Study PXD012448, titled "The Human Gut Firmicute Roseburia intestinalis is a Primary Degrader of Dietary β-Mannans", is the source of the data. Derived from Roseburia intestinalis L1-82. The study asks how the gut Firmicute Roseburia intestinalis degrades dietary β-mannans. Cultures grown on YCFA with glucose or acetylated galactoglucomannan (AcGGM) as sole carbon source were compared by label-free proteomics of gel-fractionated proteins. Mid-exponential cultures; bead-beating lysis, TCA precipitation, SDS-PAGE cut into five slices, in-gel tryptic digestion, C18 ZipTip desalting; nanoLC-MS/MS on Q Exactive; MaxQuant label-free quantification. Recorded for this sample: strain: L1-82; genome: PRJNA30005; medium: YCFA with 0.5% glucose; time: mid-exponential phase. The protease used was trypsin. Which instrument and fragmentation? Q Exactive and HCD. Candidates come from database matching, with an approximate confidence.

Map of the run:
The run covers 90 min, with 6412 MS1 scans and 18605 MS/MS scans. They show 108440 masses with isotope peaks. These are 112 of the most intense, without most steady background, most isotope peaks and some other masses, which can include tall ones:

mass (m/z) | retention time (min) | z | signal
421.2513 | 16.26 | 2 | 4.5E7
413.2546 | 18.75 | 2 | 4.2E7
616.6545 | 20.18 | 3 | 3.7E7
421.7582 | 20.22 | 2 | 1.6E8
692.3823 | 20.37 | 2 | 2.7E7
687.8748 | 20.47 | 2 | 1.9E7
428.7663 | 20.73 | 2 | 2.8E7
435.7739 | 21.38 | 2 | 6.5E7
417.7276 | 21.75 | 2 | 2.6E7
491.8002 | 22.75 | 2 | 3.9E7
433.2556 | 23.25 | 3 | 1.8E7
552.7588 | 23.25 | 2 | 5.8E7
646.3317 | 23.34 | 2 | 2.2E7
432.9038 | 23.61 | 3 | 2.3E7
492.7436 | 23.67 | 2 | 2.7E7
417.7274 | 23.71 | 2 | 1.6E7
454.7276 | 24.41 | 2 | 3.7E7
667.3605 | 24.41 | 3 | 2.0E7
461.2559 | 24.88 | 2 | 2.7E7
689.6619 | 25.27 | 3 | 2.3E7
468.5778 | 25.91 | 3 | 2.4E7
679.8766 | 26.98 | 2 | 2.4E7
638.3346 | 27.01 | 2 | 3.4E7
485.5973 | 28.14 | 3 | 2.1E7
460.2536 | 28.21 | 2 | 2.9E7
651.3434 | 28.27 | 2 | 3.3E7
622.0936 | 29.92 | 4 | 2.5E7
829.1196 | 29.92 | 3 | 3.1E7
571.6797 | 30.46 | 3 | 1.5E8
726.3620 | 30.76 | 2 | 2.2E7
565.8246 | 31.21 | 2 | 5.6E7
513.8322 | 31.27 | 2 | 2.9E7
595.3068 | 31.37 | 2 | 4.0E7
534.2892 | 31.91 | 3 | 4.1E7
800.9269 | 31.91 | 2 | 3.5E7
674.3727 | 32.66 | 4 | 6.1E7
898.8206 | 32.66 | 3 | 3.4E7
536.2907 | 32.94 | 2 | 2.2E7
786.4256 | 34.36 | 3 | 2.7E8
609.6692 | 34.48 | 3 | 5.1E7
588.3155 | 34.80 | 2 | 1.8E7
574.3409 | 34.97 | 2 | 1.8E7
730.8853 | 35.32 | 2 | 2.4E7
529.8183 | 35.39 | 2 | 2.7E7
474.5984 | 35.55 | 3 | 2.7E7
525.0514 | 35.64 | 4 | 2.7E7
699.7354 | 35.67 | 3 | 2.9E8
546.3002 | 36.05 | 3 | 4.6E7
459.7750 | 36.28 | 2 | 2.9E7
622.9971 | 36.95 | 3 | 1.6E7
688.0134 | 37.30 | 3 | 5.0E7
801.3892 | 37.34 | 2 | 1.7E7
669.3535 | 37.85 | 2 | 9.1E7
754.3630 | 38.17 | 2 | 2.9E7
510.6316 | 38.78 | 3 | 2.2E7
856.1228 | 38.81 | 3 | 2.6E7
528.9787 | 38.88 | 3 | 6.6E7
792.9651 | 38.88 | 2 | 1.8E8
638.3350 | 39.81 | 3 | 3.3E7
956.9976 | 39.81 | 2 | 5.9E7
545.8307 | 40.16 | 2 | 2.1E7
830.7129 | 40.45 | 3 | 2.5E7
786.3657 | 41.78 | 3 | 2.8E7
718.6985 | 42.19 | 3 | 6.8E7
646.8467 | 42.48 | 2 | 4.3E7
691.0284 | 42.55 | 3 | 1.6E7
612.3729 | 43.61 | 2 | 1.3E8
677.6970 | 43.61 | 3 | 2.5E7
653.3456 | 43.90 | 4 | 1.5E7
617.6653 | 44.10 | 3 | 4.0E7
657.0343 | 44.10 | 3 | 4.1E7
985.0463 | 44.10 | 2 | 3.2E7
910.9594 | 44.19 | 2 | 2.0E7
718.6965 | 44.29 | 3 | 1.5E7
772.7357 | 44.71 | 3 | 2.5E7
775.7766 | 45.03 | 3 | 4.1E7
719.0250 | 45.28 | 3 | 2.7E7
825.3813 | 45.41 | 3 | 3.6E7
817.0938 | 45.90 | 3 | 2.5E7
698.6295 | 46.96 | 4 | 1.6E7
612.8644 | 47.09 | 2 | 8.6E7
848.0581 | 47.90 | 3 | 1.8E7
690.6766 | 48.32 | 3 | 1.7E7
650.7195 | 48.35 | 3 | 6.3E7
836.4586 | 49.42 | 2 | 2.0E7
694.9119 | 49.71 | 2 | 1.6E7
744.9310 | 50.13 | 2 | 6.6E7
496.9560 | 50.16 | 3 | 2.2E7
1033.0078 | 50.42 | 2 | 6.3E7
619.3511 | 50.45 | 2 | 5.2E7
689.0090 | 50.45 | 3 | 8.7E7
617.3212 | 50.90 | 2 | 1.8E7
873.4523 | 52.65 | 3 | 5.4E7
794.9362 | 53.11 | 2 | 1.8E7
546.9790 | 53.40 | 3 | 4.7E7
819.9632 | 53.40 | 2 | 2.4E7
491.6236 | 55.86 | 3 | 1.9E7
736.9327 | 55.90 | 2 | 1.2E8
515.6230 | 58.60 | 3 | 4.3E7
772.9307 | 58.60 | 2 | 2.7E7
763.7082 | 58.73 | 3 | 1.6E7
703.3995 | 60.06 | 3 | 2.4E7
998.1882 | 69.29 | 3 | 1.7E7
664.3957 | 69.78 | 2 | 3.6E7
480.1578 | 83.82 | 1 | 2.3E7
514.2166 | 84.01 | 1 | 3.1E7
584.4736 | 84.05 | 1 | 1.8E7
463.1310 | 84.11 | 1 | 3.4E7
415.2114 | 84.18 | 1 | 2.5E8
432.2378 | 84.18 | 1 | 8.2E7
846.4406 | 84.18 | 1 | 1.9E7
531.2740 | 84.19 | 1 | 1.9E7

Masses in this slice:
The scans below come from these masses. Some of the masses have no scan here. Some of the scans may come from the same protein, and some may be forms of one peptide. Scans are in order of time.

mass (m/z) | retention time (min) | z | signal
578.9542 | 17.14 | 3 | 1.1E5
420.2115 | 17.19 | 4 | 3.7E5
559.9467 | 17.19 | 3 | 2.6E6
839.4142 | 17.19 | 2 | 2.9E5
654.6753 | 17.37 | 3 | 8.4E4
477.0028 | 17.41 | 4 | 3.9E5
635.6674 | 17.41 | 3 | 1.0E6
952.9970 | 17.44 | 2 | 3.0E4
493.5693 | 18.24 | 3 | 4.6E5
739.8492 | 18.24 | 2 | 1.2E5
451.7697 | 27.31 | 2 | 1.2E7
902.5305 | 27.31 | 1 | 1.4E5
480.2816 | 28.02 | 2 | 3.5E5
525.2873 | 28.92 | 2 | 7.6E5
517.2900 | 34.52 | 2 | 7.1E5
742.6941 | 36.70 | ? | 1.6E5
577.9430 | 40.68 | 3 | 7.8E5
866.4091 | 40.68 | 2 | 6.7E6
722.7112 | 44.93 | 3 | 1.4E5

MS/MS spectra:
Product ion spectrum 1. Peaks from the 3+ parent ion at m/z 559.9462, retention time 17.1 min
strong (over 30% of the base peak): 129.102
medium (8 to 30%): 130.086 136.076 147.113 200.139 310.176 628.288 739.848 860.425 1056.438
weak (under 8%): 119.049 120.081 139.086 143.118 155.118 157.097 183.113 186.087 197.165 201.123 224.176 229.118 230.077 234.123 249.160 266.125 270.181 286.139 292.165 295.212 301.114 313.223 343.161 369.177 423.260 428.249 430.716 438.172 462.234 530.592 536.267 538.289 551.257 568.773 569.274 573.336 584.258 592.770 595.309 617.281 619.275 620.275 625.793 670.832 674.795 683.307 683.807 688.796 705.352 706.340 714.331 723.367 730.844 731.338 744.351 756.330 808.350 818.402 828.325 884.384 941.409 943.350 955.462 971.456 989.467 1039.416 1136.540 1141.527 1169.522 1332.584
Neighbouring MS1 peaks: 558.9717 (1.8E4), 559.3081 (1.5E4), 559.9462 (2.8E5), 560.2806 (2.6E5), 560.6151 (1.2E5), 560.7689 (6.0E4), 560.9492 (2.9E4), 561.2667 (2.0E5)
Ions assigned: y1 at 147.113; y2 at 310.176; y3 at 423.260; y4 at 538.289; y5 at 595.309; y6 at 723.367; y7 at 860.425; y7^2+ at 430.716; y8 at 989.467; y9 at 1136.540; y9^2+ at 568.773; y10^2+ at 625.793; y11^2+ at 683.307; y12^2+ at 739.848; y13^3+ at 536.267; b2 at 200.139; b3 at 313.223; b4 at 428.249; b7 at 818.402; b8 at 955.462; b11^2+ at 628.288; y1-H2O at 129.102; y1-NH3 at 130.086; y2-H2O at 292.165; y6-H2O at 705.352; y6-NH3 at 706.340; y8-H2O at 971.456; y10-NH3^2+ at 617.281; y11-NH3^2+ at 674.795; y12-H2O^2+ at 730.844; y12-NH3^2+ at 731.338; b2-NH3 at 183.113; b3-H2O at 295.212; int. QG at 186.087; int. LD-CO at 201.123; int. LD at 229.118; int. DN at 230.077; int. HQ at 266.125; int. GDI at 286.139; int. QGD at 301.114; int. LDN at 343.161; int. HQGD at 438.172; F immonium at 120.081; Y immonium at 136.076; y11^2+ 13C at 683.807
Sequences that fit:
* AKLDNFEHQGDIYK 99%
Source protein: Endosialidase (ROSINTL182_06309, C7G8T3)

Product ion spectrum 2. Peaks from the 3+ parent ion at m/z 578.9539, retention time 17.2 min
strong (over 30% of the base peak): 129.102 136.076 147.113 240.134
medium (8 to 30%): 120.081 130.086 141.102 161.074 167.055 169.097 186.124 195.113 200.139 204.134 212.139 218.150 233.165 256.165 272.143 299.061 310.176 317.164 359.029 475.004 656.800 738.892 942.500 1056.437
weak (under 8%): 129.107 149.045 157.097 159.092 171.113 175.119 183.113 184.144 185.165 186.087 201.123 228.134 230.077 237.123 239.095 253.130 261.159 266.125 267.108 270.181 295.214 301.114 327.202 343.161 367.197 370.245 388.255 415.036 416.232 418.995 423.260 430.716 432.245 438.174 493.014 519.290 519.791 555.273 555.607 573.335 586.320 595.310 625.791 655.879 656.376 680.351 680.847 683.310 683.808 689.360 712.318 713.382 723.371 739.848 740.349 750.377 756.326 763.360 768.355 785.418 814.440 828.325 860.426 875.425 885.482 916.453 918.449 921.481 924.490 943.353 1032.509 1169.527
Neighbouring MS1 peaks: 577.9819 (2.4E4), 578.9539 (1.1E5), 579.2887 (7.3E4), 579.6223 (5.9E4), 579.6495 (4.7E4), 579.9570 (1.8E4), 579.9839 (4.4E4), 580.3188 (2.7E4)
Ions assigned: y1 at 147.113; y2 at 310.176; y3 at 423.260; y5 at 595.310; y6 at 723.371; y7 at 860.426; y7^2+ at 430.716; y10^2+ at 625.791; y11^2+ at 683.310; y12^2+ at 739.848; b3 at 370.245; b7 at 875.425; b11^2+ at 656.800; y1-H2O at 129.102; y1-NH3 at 130.086; b2-NH3 at 240.134; b2-H2O^2+ at 120.081; int. QGD at 301.114; int. LDN at 343.161; int. HQGD at 438.174; Y immonium at 136.076; y11^2+ 13C at 683.808; y12^2+ 13C at 740.349
Sequences that fit:
* [Carbamidomethyl]-AKLDNFEHQGDIYK 30%
* AK[Carbamidomethyl]LDNFEHQGDIYK 20%
* AKLDNFE[Carbamidomethyl]HQGDIYK 5%
* anything else 45%
The site of the modification is ambiguous.
Source protein: Endosialidase (ROSINTL182_06309, C7G8T3), if the peptide is right

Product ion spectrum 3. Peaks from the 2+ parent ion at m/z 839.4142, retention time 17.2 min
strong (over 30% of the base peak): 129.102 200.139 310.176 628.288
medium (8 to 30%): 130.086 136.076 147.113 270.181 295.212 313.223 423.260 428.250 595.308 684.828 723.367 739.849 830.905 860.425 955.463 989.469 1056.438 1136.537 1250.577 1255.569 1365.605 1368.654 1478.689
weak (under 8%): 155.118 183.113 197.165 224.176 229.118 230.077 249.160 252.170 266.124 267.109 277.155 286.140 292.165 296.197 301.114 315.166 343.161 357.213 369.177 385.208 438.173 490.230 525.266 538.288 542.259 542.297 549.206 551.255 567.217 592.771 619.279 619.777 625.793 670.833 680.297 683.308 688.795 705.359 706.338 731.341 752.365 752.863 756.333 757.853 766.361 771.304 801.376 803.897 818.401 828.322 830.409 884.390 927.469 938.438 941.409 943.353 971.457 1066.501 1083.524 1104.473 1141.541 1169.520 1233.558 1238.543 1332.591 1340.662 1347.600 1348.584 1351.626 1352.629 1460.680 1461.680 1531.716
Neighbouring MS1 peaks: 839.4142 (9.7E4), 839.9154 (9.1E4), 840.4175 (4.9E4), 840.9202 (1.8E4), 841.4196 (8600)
The same neutral mass as scan 1, in a different charge state and at about the same time. Recurring here: scan 1's y5, y6, y7, y8, y9, y10^2+, y11^2+ and y12^2+.
Ions assigned: y1 at 147.113; y2 at 310.176; y3 at 423.260; y4 at 538.288; y5 at 595.308; y6 at 723.367; y7 at 860.425; y8 at 989.469; y9 at 1136.537; y10 at 1250.577; y10^2+ at 625.793; y11 at 1365.605; y11^2+ at 683.308; y12 at 1478.689; y12^2+ at 739.849; y13^2+ at 803.897; b2 at 200.139; b3 at 313.223; b4 at 428.250; b5 at 542.297; b7 at 818.401; b8 at 955.463; b9 at 1083.524; b9^2+ at 542.259; b11 at 1255.569; b11^2+ at 628.288; b12 at 1368.654; b12^2+ at 684.828; b13 at 1531.716; b13^2+ at 766.361; y1-H2O at 129.102; y1-NH3 at 130.086; y2-H2O at 292.165; y6-H2O at 705.359; y6-NH3 at 706.338; y8-H2O at 971.457; y10-NH3 at 1233.558; y11-H2O at 1347.600; y11-NH3 at 1348.584; y12-H2O at 1460.680; y12-NH3^2+ at 731.341; b2-NH3 at 183.113; b3-H2O at 295.212; b3-NH3 at 296.197; b5-NH3 at 525.266; b7-NH3 at 801.376; b8-NH3 at 938.438; b9-NH3 at 1066.501; b11-NH3 at 1238.543; b11-H2O^2+ at 619.279; b11-NH3^2+ at 619.777; b12-NH3 at 1351.626; b13-NH3^2+ at 757.853; a8 at 927.469; a12 at 1340.662; precursor-H2O^2+ at 830.409; precursor-NH3^2+ at 830.905; int. LD at 229.118; int. DN at 230.077; int. IY-CO at 249.160; int. HQ at 266.124; int. EH at 267.109; int. IY at 277.155; int. GDI at 286.140; int. QGD at 301.114; int. LDN at 343.161; int. KLD at 357.213; int. HQGD at 438.173; int. LDNF at 490.230; Y immonium at 136.076; b12-NH3 13C at 1352.629; y12-H2O 13C at 1461.680
Sequences that fit:
* AKLDNFEHQGDIYK 99%
Source protein: Endosialidase (ROSINTL182_06309, C7G8T3)

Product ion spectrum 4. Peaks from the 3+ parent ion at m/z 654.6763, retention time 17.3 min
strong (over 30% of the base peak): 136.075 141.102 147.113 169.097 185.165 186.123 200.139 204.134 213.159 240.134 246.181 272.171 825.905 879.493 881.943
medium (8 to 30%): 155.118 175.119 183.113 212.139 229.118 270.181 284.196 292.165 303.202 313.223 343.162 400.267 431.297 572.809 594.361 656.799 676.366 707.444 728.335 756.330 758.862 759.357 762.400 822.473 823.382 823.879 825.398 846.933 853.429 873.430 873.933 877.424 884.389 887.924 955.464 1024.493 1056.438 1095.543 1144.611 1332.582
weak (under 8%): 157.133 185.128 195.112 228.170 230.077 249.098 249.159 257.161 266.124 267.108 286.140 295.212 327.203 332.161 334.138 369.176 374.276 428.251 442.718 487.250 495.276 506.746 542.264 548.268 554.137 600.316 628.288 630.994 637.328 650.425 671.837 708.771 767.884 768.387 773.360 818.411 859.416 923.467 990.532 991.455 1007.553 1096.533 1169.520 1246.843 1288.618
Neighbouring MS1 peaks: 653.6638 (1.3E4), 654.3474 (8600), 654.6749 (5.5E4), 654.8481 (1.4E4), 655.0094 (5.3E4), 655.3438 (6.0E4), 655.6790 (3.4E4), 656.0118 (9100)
Ions assigned: y1 at 147.113; y2 at 246.181; y3 at 431.297; y4 at 594.361; y5 at 707.444; y6 at 822.473; y7 at 879.493; y8 at 1007.553; y9 at 1144.611; y9^2+ at 572.809; y10^2+ at 637.328; y12^2+ at 767.884; y13^2+ at 825.398; y14^2+ at 881.943; y15^3+ at 630.994; b2 at 200.139; b3 at 313.223; b4 at 428.251; b7 at 818.411; b8 at 955.464; b9^2+ at 542.264; b11^2+ at 628.288; y2-H2O at 228.170; y8-NH3 at 990.532; y8-H2O^2+ at 495.276; y14-NH3^2+ at 873.430; b2-NH3 at 183.113; b3-H2O at 295.212; int. GDI at 286.140; int. LDN at 343.162; Y immonium at 136.075; y12^2+ 13C at 768.387; y14-NH3^2+ 13C at 873.933
Sequences that fit:
* AKLDNFEHQGDIYK[Carbamidomethyl]VK 40%
* AKLDNFEHQGDIYKVK[Carbamidomethyl] 35%
* anything else 25%
The site of the modification is ambiguous.
Source protein: Endosialidase (ROSINTL182_06309, C7G8T3), if the peptide is right

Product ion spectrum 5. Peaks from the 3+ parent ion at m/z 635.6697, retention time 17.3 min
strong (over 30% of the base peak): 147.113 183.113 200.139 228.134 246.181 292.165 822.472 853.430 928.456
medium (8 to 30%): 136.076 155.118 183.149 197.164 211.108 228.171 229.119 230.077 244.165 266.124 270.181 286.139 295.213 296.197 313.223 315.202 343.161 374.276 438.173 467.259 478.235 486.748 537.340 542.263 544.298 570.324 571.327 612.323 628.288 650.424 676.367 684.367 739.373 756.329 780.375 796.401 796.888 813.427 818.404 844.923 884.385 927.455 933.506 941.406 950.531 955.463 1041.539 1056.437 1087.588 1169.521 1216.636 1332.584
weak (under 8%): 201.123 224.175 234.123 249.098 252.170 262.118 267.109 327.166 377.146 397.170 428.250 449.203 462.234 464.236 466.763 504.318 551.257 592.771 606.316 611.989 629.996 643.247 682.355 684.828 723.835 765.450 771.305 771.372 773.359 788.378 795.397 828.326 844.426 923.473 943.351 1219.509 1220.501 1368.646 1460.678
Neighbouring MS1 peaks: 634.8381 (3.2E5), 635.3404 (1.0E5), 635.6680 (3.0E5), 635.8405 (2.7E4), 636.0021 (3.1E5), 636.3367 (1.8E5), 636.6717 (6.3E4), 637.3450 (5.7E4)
Relative to scan 1, this peptide measures about 227.17 Da heavier. The peaks in common include that scan's b2, b3, b4, b7, b8, b11^2+ and y1. Moved by the same mass: scan 1's y2 to 537.340 (y4 here), y3 to 650.424 (y5 here), y4 to 765.450 (y6 here), y5 to 822.472 (y7 here), y6 to 950.531 (y8 here).
Ions assigned: y1 at 147.113; y2 at 246.181; y3 at 374.276; y4 at 537.340; y5 at 650.424; y6 at 765.450; y7 at 822.472; y8 at 950.531; y9 at 1087.588; y9^2+ at 544.298; y10 at 1216.636; y11^2+ at 682.355; y12^2+ at 739.373; y13^2+ at 796.888; y14^2+ at 853.430; y15^3+ at 611.989; b2 at 200.139; b3 at 313.223; b4 at 428.250; b7 at 818.404; b8 at 955.463; b8^2+ at 478.235; b9^2+ at 542.263; b11^2+ at 628.288; b12 at 1368.646; b12^2+ at 684.828; y2-H2O at 228.171; y8-NH3 at 933.506; y8-H2O^2+ at 466.763; y8-NH3^2+ at 467.259; y13-NH3^2+ at 788.378; y14-H2O^2+ at 844.426; y14-NH3^2+ at 844.923; b2-NH3 at 183.113; b3-H2O at 295.213; b3-NH3 at 296.197; precursor-NH3^3+ at 629.996; int. LD-CO at 201.123; int. LD at 229.119; int. DN at 230.077; int. NF-CO at 234.123; int. EH-H2O at 249.098; int. NF at 262.118; int. HQ at 266.124; int. EH at 267.109; int. GDI at 286.139; int. YK at 292.165; int. LDN at 343.161; int. DNF at 377.146; int. HQGD at 438.173; int. GDIY at 449.203; int. IYKV at 504.318; Y immonium at 136.076
Sequences that fit:
* AKLDNFEHQGDIYKVK 99%
Source protein: Endosialidase (ROSINTL182_06309, C7G8T3)

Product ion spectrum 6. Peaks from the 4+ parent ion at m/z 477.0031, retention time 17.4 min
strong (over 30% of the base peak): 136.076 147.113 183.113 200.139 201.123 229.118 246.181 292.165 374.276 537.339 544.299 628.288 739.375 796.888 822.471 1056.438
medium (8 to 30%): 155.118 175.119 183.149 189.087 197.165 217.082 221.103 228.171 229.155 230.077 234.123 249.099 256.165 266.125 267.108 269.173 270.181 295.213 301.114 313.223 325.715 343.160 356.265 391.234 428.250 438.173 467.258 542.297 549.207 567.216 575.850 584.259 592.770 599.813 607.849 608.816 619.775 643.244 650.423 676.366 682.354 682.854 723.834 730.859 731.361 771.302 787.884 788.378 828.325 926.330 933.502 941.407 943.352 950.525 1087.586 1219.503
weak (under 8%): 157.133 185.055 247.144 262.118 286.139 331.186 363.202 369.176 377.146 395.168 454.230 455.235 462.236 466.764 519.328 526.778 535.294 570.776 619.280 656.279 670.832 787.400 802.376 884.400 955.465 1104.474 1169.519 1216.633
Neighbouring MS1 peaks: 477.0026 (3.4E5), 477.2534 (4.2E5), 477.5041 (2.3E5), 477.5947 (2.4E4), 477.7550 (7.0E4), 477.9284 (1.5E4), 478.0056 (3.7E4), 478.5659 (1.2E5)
The same neutral mass as scan 5, in a different charge state and at about the same time. The peaks in common include that scan's y7, y8, y9, y9^2+, y10, y11^2+, y12^2+ and y13^2+.
Ions assigned: y1 at 147.113; y2 at 246.181; y3 at 374.276; y4 at 537.339; y4^2+ at 269.173; y5 at 650.423; y5^2+ at 325.715; y7 at 822.471; y8 at 950.525; y9 at 1087.586; y9^2+ at 544.299; y9^3+ at 363.202; y10 at 1216.633; y10^2+ at 608.816; y11^2+ at 682.354; y11^3+ at 455.235; y12^2+ at 739.375; y13^2+ at 796.888; b2 at 200.139; b3 at 313.223; b4 at 428.250; b5 at 542.297; b8 at 955.465; b10^2+ at 570.776; b11^2+ at 628.288; y2-H2O at 228.171; y2-NH3 at 229.155; y3-H2O at 356.265; y4-H2O at 519.328; y8-NH3 at 933.502; y8-H2O^2+ at 466.764; y8-NH3^2+ at 467.258; y9-H2O^2+ at 535.294; y10-H2O^2+ at 599.813; y12-NH3^2+ at 730.859; y13-H2O^2+ at 787.884; y13-NH3^2+ at 788.378; b2-NH3 at 183.113; b3-H2O at 295.213; b11-H2O^2+ at 619.280; b11-NH3^2+ at 619.775; int. LD-CO at 201.123; int. LD at 229.118; int. DN at 230.077; int. NF-CO at 234.123; int. EH-H2O at 249.099; int. NF at 262.118; int. HQ at 266.125; int. EH at 267.108; int. GDI at 286.139; int. YK at 292.165; int. QGD at 301.114; int. LDN at 343.160; int. DNF at 377.146; int. YKV at 391.234; int. EHQ at 395.168; int. HQGD at 438.173; Y immonium at 136.076; y11^2+ 13C at 682.854; y12-NH3^2+ 13C at 731.361
Sequences that fit:
* AKLDNFEHQGDIYKVK 99%
Source protein: Endosialidase (ROSINTL182_06309, C7G8T3)

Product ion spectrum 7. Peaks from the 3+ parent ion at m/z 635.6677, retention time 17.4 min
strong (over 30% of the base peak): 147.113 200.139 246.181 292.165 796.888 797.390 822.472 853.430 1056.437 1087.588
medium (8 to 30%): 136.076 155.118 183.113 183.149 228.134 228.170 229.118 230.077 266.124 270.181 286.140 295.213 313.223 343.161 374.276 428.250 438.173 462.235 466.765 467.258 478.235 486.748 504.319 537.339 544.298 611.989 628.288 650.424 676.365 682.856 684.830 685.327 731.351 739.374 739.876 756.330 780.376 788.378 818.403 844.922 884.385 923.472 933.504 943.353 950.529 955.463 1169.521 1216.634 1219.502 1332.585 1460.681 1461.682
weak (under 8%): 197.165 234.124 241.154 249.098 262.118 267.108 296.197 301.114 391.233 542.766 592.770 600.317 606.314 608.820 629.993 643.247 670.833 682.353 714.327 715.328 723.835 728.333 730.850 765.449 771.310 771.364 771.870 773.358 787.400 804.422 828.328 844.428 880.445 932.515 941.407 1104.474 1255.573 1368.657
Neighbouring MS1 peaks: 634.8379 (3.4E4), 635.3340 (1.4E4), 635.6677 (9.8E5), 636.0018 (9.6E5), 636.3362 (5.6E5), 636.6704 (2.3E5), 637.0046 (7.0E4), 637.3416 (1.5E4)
Same neutral mass as scan 6, at another charge and at about the same time. Shared peaks include scan 6's y8, y9, y9^2+, y10, y10^2+, y11^2+, y12^2+ and y13^2+.
Ions assigned: y1 at 147.113; y2 at 246.181; y3 at 374.276; y4 at 537.339; y5 at 650.424; y6 at 765.449; y7 at 822.472; y8 at 950.529; y9 at 1087.588; y9^2+ at 544.298; y10 at 1216.634; y10^2+ at 608.820; y11^2+ at 682.353; y12^2+ at 739.374; y13^2+ at 796.888; y14^2+ at 853.430; y15^3+ at 611.989; b2 at 200.139; b3 at 313.223; b4 at 428.250; b7 at 818.403; b8 at 955.463; b8^2+ at 478.235; b11 at 1255.573; b11^2+ at 628.288; b12 at 1368.657; b12^2+ at 684.830; y2-H2O at 228.170; y8-H2O at 932.515; y8-NH3 at 933.504; y8-H2O^2+ at 466.765; y8-NH3^2+ at 467.258; y13-NH3^2+ at 788.378; y14-H2O^2+ at 844.428; y14-NH3^2+ at 844.922; b2-NH3 at 183.113; b3-H2O at 295.213; b3-NH3 at 296.197; precursor-NH3^3+ at 629.993; int. LD at 229.118; int. DN at 230.077; int. NF-CO at 234.124; int. EH-H2O at 249.098; int. NF at 262.118; int. HQ at 266.124; int. EH at 267.108; int. GDI at 286.140; int. YK at 292.165; int. QGD at 301.114; int. LDN at 343.161; int. YKV at 391.233; int. HQGD at 438.173; int. IYKV at 504.319; Y immonium at 136.076; y11^2+ 13C at 682.856; b12^2+ 13C at 685.327; y12^2+ 13C at 739.876; y13^2+ 13C at 797.390
Sequences that fit:
* AKLDNFEHQGDIYKVK 99%
Source protein: Endosialidase (ROSINTL182_06309, C7G8T3)

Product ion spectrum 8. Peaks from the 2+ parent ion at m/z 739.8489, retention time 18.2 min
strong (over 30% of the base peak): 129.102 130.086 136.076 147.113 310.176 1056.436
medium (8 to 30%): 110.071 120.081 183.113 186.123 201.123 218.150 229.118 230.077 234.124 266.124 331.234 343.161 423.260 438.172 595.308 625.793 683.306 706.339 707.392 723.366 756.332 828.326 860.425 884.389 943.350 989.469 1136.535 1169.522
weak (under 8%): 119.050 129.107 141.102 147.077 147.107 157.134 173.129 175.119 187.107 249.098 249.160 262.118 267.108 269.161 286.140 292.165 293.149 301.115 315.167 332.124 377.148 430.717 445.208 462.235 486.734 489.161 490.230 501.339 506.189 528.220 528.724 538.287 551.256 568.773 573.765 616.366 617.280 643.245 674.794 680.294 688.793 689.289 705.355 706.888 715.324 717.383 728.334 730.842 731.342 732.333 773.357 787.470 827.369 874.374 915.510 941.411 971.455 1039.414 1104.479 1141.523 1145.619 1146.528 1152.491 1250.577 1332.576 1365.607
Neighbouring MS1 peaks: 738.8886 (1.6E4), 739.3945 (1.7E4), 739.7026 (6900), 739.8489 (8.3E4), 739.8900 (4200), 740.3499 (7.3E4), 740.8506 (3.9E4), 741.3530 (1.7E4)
Relative to scan 3, this peptide measures about 199.13 Da lighter. Recurring here: scan 3's y6, y7, y8, y9, y10, y10^2+, y11 and y11^2+. Shifted by that mass: that scan's b4 to 229.118 (b2 here), b5 to 343.161 (b3 here), b8 to 756.332 (b6 here), b9 to 884.389 (b7 here), b11 to 1056.436 (b9 here).
Ions assigned: y1 at 147.113; y2 at 310.176; y3 at 423.260; y4 at 538.287; y5 at 595.308; y6 at 723.366; y7 at 860.425; y7^2+ at 430.717; y8 at 989.469; y9 at 1136.535; y9^2+ at 568.773; y10 at 1250.577; y10^2+ at 625.793; y11 at 1365.607; y11^2+ at 683.306; b2 at 229.118; b3 at 343.161; b4 at 490.230; b6 at 756.332; b7 at 884.389; b8 at 941.411; b9 at 1056.436; b9^2+ at 528.724; b10 at 1169.522; b11 at 1332.576; y1-H2O at 129.102; y1-NH3 at 130.086; y2-H2O at 292.165; y2-NH3 at 293.149; y6-H2O at 705.355; y6-NH3 at 706.339; y8-H2O at 971.455; y10-NH3^2+ at 617.280; y11-NH3^2+ at 674.794; b9-NH3 at 1039.414; b10-NH3 at 1152.491; a2 at 201.123; a3 at 315.167; a4 at 462.235; a6 at 728.334; a10 at 1141.523; precursor-H2O^2+ at 730.842; precursor-NH3^2+ at 731.342; int. DN at 230.077; int. NF-CO at 234.124; int. EH-H2O at 249.098; int. NF at 262.118; int. HQ at 266.124; int. EH at 267.108; int. GDI at 286.140; int. QGD at 301.115; int. DNF at 377.148; int. HQGD at 438.172; int. DNFE at 506.189; int. NFEH at 528.220; H immonium at 110.071; F immonium at 120.081; Y immonium at 136.076
Sequences that fit:
* LDNFEHQGDIYK 99%
Source protein: Endosialidase (ROSINTL182_06309, C7G8T3)
Looks chimeric with: GKM[Oxidation]TQEAVDGILAK, 2+, precursor 738.89. Ions: b2 at 186.123; y2 at 218.150; y3 at 331.234; y5 at 501.339; y6 at 616.366; y9 at 915.510

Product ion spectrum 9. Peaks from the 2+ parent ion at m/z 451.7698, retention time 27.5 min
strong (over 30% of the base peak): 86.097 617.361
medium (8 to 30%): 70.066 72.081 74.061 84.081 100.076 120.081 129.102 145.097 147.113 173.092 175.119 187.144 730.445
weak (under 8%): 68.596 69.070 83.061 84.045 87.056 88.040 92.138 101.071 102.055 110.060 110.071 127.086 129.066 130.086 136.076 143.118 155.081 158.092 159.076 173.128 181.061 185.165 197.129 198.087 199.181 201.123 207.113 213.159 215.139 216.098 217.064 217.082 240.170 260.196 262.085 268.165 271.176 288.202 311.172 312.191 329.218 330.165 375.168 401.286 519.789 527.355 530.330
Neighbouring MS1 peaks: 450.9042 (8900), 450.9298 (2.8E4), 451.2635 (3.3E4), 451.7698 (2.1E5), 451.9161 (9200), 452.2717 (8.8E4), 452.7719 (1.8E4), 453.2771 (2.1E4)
Ions assigned: y1 at 175.119; y2 at 288.202; y3 at 401.286; y4 at 530.330; y5 at 617.361; y6 at 730.445; b2 at 173.092; y1-NH3 at 158.092; y2-NH3 at 271.176; b2-H2O at 155.081; b3-H2O at 268.165; a2 at 145.097; int. IS-CO at 173.128; int. TI-CO at 187.144; int. TI-H2O at 197.129; int. IS at 201.123; int. TI at 215.139; int. SE at 217.082; int. ISE at 330.165; T immonium at 74.061; E-H2O immonium at 84.045; L/I immonium at 86.097; E immonium at 102.055
Sequences that fit:
* ATISELIR 99%
Source protein: Endosialidase (ROSINTL182_06309, C7G8T3)

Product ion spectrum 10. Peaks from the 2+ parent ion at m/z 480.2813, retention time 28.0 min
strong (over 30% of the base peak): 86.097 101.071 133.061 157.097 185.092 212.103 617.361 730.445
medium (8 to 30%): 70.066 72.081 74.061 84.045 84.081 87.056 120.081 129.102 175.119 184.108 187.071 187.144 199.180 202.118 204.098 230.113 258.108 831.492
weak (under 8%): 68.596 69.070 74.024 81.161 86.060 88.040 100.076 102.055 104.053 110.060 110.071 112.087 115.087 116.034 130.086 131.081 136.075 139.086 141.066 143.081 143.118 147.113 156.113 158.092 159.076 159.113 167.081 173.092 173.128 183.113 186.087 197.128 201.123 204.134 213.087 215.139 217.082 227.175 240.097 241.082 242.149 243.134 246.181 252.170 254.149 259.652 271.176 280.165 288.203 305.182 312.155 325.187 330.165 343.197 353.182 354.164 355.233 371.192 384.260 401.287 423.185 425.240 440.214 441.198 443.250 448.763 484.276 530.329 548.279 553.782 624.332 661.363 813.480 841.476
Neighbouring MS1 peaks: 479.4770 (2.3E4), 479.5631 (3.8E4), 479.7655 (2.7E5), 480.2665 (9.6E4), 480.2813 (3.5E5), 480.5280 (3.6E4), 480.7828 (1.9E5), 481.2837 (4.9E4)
Compared with scan 9, this peptide measures about 57.02 Da heavier. Shared peaks include scan 9's y1, y2, y3, y4, y5 and y6. Moved by the same mass: scan 9's b2 to 230.113.
Ions assigned: y1 at 175.119; y2 at 288.203; y3 at 401.287; y4 at 530.329; y5 at 617.361; y6 at 730.445; y7 at 831.492; b2 at 230.113; b3 at 343.197; y1-NH3 at 158.092; y2-NH3 at 271.176; y3-NH3 at 384.260; y7-H2O at 813.480; b2-H2O at 212.103; b3-H2O at 325.187; a1 at 101.071; a2 at 202.118; int. IS-CO at 173.128; int. IS-H2O at 183.113; int. TI-CO at 187.144; int. TI-H2O at 197.128; int. LI-CO at 199.180; int. IS at 201.123; int. TI at 215.139; int. SE at 217.082; int. LI at 227.175; int. EL at 243.134; int. ISE-H2O at 312.155; int. ISE at 330.165; int. ISEL at 443.250; T immonium at 74.061; E-H2O immonium at 84.045; L/I immonium at 86.097; E immonium at 102.055; R-NH3 immonium at 112.087
Sequences that fit:
* [Carbamidomethyl]-ATISELIR 85%
* anything else 15%
Source protein: Endosialidase (ROSINTL182_06309, C7G8T3)

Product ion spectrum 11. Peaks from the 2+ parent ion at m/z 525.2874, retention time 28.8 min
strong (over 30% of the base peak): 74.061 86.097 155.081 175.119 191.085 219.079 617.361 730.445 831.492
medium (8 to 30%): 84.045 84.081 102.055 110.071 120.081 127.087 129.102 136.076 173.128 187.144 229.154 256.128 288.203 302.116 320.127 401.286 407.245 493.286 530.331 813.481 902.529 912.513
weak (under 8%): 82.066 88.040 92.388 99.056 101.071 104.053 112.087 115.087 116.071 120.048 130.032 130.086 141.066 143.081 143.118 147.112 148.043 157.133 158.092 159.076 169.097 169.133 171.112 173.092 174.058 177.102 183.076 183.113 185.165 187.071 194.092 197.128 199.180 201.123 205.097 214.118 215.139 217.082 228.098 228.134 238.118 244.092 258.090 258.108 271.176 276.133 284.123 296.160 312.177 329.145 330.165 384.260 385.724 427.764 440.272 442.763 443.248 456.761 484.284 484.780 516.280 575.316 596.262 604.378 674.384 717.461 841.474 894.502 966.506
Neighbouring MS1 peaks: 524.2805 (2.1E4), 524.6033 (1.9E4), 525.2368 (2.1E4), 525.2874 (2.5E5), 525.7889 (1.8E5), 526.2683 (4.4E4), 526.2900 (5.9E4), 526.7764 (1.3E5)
Relative to scan 10, this peptide measures about 90.01 Da heavier. Recurring here: that scan's y1, y2, y3, y4, y5, y6 and y7. Moved by the same mass: that scan's b2 to 320.127 (b3 here).
Ions assigned: y1 at 175.119; y2 at 288.203; y3 at 401.286; y4 at 530.331; y5 at 617.361; y6 at 730.445; y7 at 831.492; y8 at 902.529; b2 at 219.079; b3 at 320.127; y1-NH3 at 158.092; y2-NH3 at 271.176; y3-NH3 at 384.260; y7-H2O at 813.481; y7-H2O^2+ at 407.245; y8-H2O^2+ at 442.763; b2-CH4SO at 155.081; b3-CH4SO at 256.128; b3-H2O at 302.116; a1 at 120.048; a2 at 191.085; precursor-CH4SO^2+ at 493.286; precursor-H2O^2+ at 516.280; int. AT at 173.092; int. IS-CO at 173.128; int. IS-H2O at 183.113; int. TI-CO at 187.144; int. TI-H2O at 197.128; int. IS at 201.123; int. TI at 215.139; int. SE at 217.082; int. ISE at 330.165; int. ISEL at 443.248; T immonium at 74.061; E-H2O immonium at 84.045; L/I immonium at 86.097; E immonium at 102.055; M immonium at 104.053; R-NH3 immonium at 112.087
Sequences that fit:
* M[Oxidation]ATISELIR 99%
Source protein: Endosialidase (ROSINTL182_06309, C7G8T3)

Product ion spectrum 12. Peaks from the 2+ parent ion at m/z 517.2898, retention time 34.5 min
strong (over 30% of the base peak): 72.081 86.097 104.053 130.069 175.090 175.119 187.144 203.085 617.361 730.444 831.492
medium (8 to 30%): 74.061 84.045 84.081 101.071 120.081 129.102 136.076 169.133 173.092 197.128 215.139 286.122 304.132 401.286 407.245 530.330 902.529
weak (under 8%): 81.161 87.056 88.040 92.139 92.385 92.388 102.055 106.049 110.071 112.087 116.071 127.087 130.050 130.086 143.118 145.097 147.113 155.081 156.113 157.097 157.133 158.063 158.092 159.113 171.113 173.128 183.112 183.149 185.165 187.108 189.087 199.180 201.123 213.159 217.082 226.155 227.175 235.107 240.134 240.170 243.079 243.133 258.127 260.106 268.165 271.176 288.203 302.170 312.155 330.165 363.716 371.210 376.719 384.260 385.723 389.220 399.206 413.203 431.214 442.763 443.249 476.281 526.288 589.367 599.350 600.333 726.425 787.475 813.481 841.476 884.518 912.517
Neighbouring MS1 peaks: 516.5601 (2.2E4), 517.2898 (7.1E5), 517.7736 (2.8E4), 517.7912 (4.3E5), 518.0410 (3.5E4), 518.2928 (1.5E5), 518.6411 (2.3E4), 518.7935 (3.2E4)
Compared with scan 11, this peptide measures about 16.00 Da lighter. The peaks in common include that scan's y1, y2, y3, y4, y5, y6, y7 and y8. Shifted by that mass: scan 11's b2 to 203.085, b3 to 304.132.
Ions assigned: y1 at 175.119; y2 at 288.203; y3 at 401.286; y4 at 530.330; y5 at 617.361; y6 at 730.444; y7 at 831.492; y8 at 902.529; b2 at 203.085; b3 at 304.132; y1-NH3 at 158.092; y2-NH3 at 271.176; y3-NH3 at 384.260; y5-H2O at 599.350; y5-NH3 at 600.333; y7-H2O at 813.481; y7-H2O^2+ at 407.245; y8-H2O at 884.518; y8-H2O^2+ at 442.763; b3-H2O at 286.122; b4-H2O at 399.206; a2 at 175.090; int. AT-CO at 145.097; int. AT-H2O at 155.081; int. AT at 173.092; int. IS-CO at 173.128; int. IS-H2O at 183.112; int. TI-CO at 187.144; int. SE-CO at 189.087; int. TI-H2O at 197.128; int. LI-CO at 199.180; int. IS at 201.123; int. TI at 215.139; int. SE at 217.082; int. LI at 227.175; int. EL at 243.133; int. TIS at 302.170; int. ISE-H2O at 312.155; int. ISE at 330.165; int. TISE at 431.214; int. ISEL at 443.249; T immonium at 74.061; E-H2O immonium at 84.045; L/I immonium at 86.097; E immonium at 102.055; M immonium at 104.053; R-NH3 immonium at 112.087
Sequences that fit:
* MATISELIR 99%
Source protein: Endosialidase (ROSINTL182_06309, C7G8T3)

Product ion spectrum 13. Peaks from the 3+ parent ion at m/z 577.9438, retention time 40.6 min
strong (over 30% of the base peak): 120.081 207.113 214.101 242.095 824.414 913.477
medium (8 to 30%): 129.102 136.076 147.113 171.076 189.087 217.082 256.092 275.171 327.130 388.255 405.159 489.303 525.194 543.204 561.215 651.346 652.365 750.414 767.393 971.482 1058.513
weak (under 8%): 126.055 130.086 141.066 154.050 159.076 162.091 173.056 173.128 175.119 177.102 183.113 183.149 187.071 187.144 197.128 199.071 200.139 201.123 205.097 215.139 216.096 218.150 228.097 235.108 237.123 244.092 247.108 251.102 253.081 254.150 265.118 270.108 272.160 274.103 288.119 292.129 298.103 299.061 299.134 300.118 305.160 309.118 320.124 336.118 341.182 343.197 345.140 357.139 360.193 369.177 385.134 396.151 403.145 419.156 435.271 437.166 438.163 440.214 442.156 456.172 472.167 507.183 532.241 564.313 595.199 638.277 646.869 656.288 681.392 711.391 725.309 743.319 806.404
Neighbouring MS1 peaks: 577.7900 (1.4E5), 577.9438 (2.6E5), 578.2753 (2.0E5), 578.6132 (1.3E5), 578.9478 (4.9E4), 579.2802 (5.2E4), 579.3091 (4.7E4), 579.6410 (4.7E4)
Ions assigned: y1 at 147.113; y2 at 218.150; y3 at 275.171; y4 at 388.255; y5 at 489.303; y6 at 652.365; y7 at 767.393; y8 at 824.414; y9 at 971.482; y10 at 1058.513; b2 at 217.082; b3 at 288.119; b4 at 403.145; b6 at 561.215; y1-H2O at 129.102; y1-NH3 at 130.086; y2-H2O at 200.139; y2-NH3 at 201.123; y8-H2O at 806.404; b2-H2O at 199.071; b3-H2O at 270.108; b4-H2O at 385.134; b5-H2O at 442.156; b6-H2O at 543.204; b7-H2O at 656.288; b8-H2O at 743.319; a2 at 189.087; int. GT-H2O at 141.066; int. GT at 159.076; int. DG at 173.056; int. FG-CO at 177.102; int. AD at 187.071; int. TI-CO at 187.144; int. TI-H2O at 197.128; int. FG at 205.097; int. SF-CO at 207.113; int. TI at 215.139; int. SF at 235.108; int. YT-CO at 237.123; int. ADG at 244.092; int. YT-H2O at 247.108; int. GTI-H2O at 254.150; int. DGT-H2O at 256.092; int. YT at 265.118; int. GTI at 272.160; int. DGT at 274.103; int. SFG at 292.129; int. FGD at 320.124; int. GDY at 336.118; int. TLGA at 343.197; int. ADGT at 345.140; int. GDYT at 437.166; F immonium at 120.081; Y immonium at 136.076
Sequences that fit:
* SEADGTISFGDYTLGAK 99%
Source protein: Endosialidase (ROSINTL182_06309, C7G8T3)

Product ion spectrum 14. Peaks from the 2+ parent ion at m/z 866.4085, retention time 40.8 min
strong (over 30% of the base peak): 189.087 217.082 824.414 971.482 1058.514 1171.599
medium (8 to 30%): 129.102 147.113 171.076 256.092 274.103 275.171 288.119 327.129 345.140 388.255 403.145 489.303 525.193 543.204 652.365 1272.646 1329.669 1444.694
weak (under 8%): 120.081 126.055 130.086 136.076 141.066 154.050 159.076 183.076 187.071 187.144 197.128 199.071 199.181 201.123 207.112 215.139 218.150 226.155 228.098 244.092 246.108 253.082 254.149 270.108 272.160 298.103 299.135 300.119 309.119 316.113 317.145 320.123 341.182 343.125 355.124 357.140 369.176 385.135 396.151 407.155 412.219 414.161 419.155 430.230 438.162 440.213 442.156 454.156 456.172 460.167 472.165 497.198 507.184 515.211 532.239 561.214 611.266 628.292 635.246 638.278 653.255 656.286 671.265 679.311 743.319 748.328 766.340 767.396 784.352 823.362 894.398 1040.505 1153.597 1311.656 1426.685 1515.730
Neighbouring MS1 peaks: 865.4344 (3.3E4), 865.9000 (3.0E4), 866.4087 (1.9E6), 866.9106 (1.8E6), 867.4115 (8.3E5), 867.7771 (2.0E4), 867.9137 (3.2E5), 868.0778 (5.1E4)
The same neutral mass as scan 13, in a different charge state and at about the same time. The peaks in common include that scan's y3, y4, y5, y6, y7, y8, y9 and y10.
Ions assigned: y1 at 147.113; y2 at 218.150; y3 at 275.171; y4 at 388.255; y5 at 489.303; y6 at 652.365; y7 at 767.396; y8 at 824.414; y9 at 971.482; y10 at 1058.514; y11 at 1171.599; y12 at 1272.646; y13 at 1329.669; y14 at 1444.694; y15 at 1515.730; b2 at 217.082; b3 at 288.119; b4 at 403.145; b5 at 460.167; b6 at 561.214; y1-H2O at 129.102; y1-NH3 at 130.086; y2-NH3 at 201.123; y10-H2O at 1040.505; y11-H2O at 1153.597; y13-H2O at 1311.656; y14-H2O at 1426.685; b2-H2O at 199.071; b3-H2O at 270.108; b4-H2O at 385.135; b5-H2O at 442.156; b6-H2O at 543.204; b7-H2O at 656.286; b8-H2O at 743.319; a2 at 189.087; int. GT-H2O at 141.066; int. GT at 159.076; int. AD at 187.071; int. TI-CO at 187.144; int. TI-H2O at 197.128; int. TI at 215.139; int. ADG at 244.092; int. GTI-H2O at 254.149; int. DGT-H2O at 256.092; int. GTI at 272.160; int. DGT at 274.103; int. EAD-H2O at 298.103; int. EAD at 316.113; int. FGD at 320.123; int. ADGT at 345.140; int. SFGD at 407.155; F immonium at 120.081; Y immonium at 136.076
Sequences that fit:
* SEADGTISFGDYTLGAK 99%
Source protein: Endosialidase (ROSINTL182_06309, C7G8T3)

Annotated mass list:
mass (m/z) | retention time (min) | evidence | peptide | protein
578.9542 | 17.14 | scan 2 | [Carbamidomethyl]-AKLDNFEHQGDIYK (only a guess) | Endosialidase (C7G8T3), if the peptide is right
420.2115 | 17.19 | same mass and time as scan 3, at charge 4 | AKLDNFEHQGDIYK | Endosialidase (C7G8T3)
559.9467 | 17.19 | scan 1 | AKLDNFEHQGDIYK | Endosialidase (C7G8T3)
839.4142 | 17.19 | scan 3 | AKLDNFEHQGDIYK | Endosialidase (C7G8T3)
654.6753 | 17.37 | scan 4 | AKLDNFEHQGDIYK[Carbamidomethyl]VK (only a guess) | Endosialidase (C7G8T3), if the peptide is right
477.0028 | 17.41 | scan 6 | AKLDNFEHQGDIYKVK | Endosialidase (C7G8T3)
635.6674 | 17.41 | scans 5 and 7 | AKLDNFEHQGDIYKVK | Endosialidase (C7G8T3)
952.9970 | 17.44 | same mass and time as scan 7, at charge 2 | AKLDNFEHQGDIYKVK | Endosialidase (C7G8T3)
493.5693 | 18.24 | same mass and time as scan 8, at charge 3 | LDNFEHQGDIYK | Endosialidase (C7G8T3)
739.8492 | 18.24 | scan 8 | LDNFEHQGDIYK | Endosialidase (C7G8T3)
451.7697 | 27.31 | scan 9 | ATISELIR | Endosialidase (C7G8T3)
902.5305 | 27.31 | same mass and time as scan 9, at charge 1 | ATISELIR | Endosialidase (C7G8T3)
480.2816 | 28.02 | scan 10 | [Carbamidomethyl]-ATISELIR | Endosialidase (C7G8T3)
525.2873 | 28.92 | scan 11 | M[Oxidation]ATISELIR | Endosialidase (C7G8T3)
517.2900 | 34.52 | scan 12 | MATISELIR | Endosialidase (C7G8T3)
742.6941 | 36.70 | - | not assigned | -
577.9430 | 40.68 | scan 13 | SEADGTISFGDYTLGAK | Endosialidase (C7G8T3)
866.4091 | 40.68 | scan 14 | SEADGTISFGDYTLGAK | Endosialidase (C7G8T3)
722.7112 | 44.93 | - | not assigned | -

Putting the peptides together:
- Scans 1, 3, 5, 6, 7, 8, 9, 10, 11, 12, 13 and 14: 6 peptides of Endosialidase (ROSINTL182_06309, C7G8T3). These scans cover residues 26-67 of its 161 residues. Scans 2 and 4 may belong here too.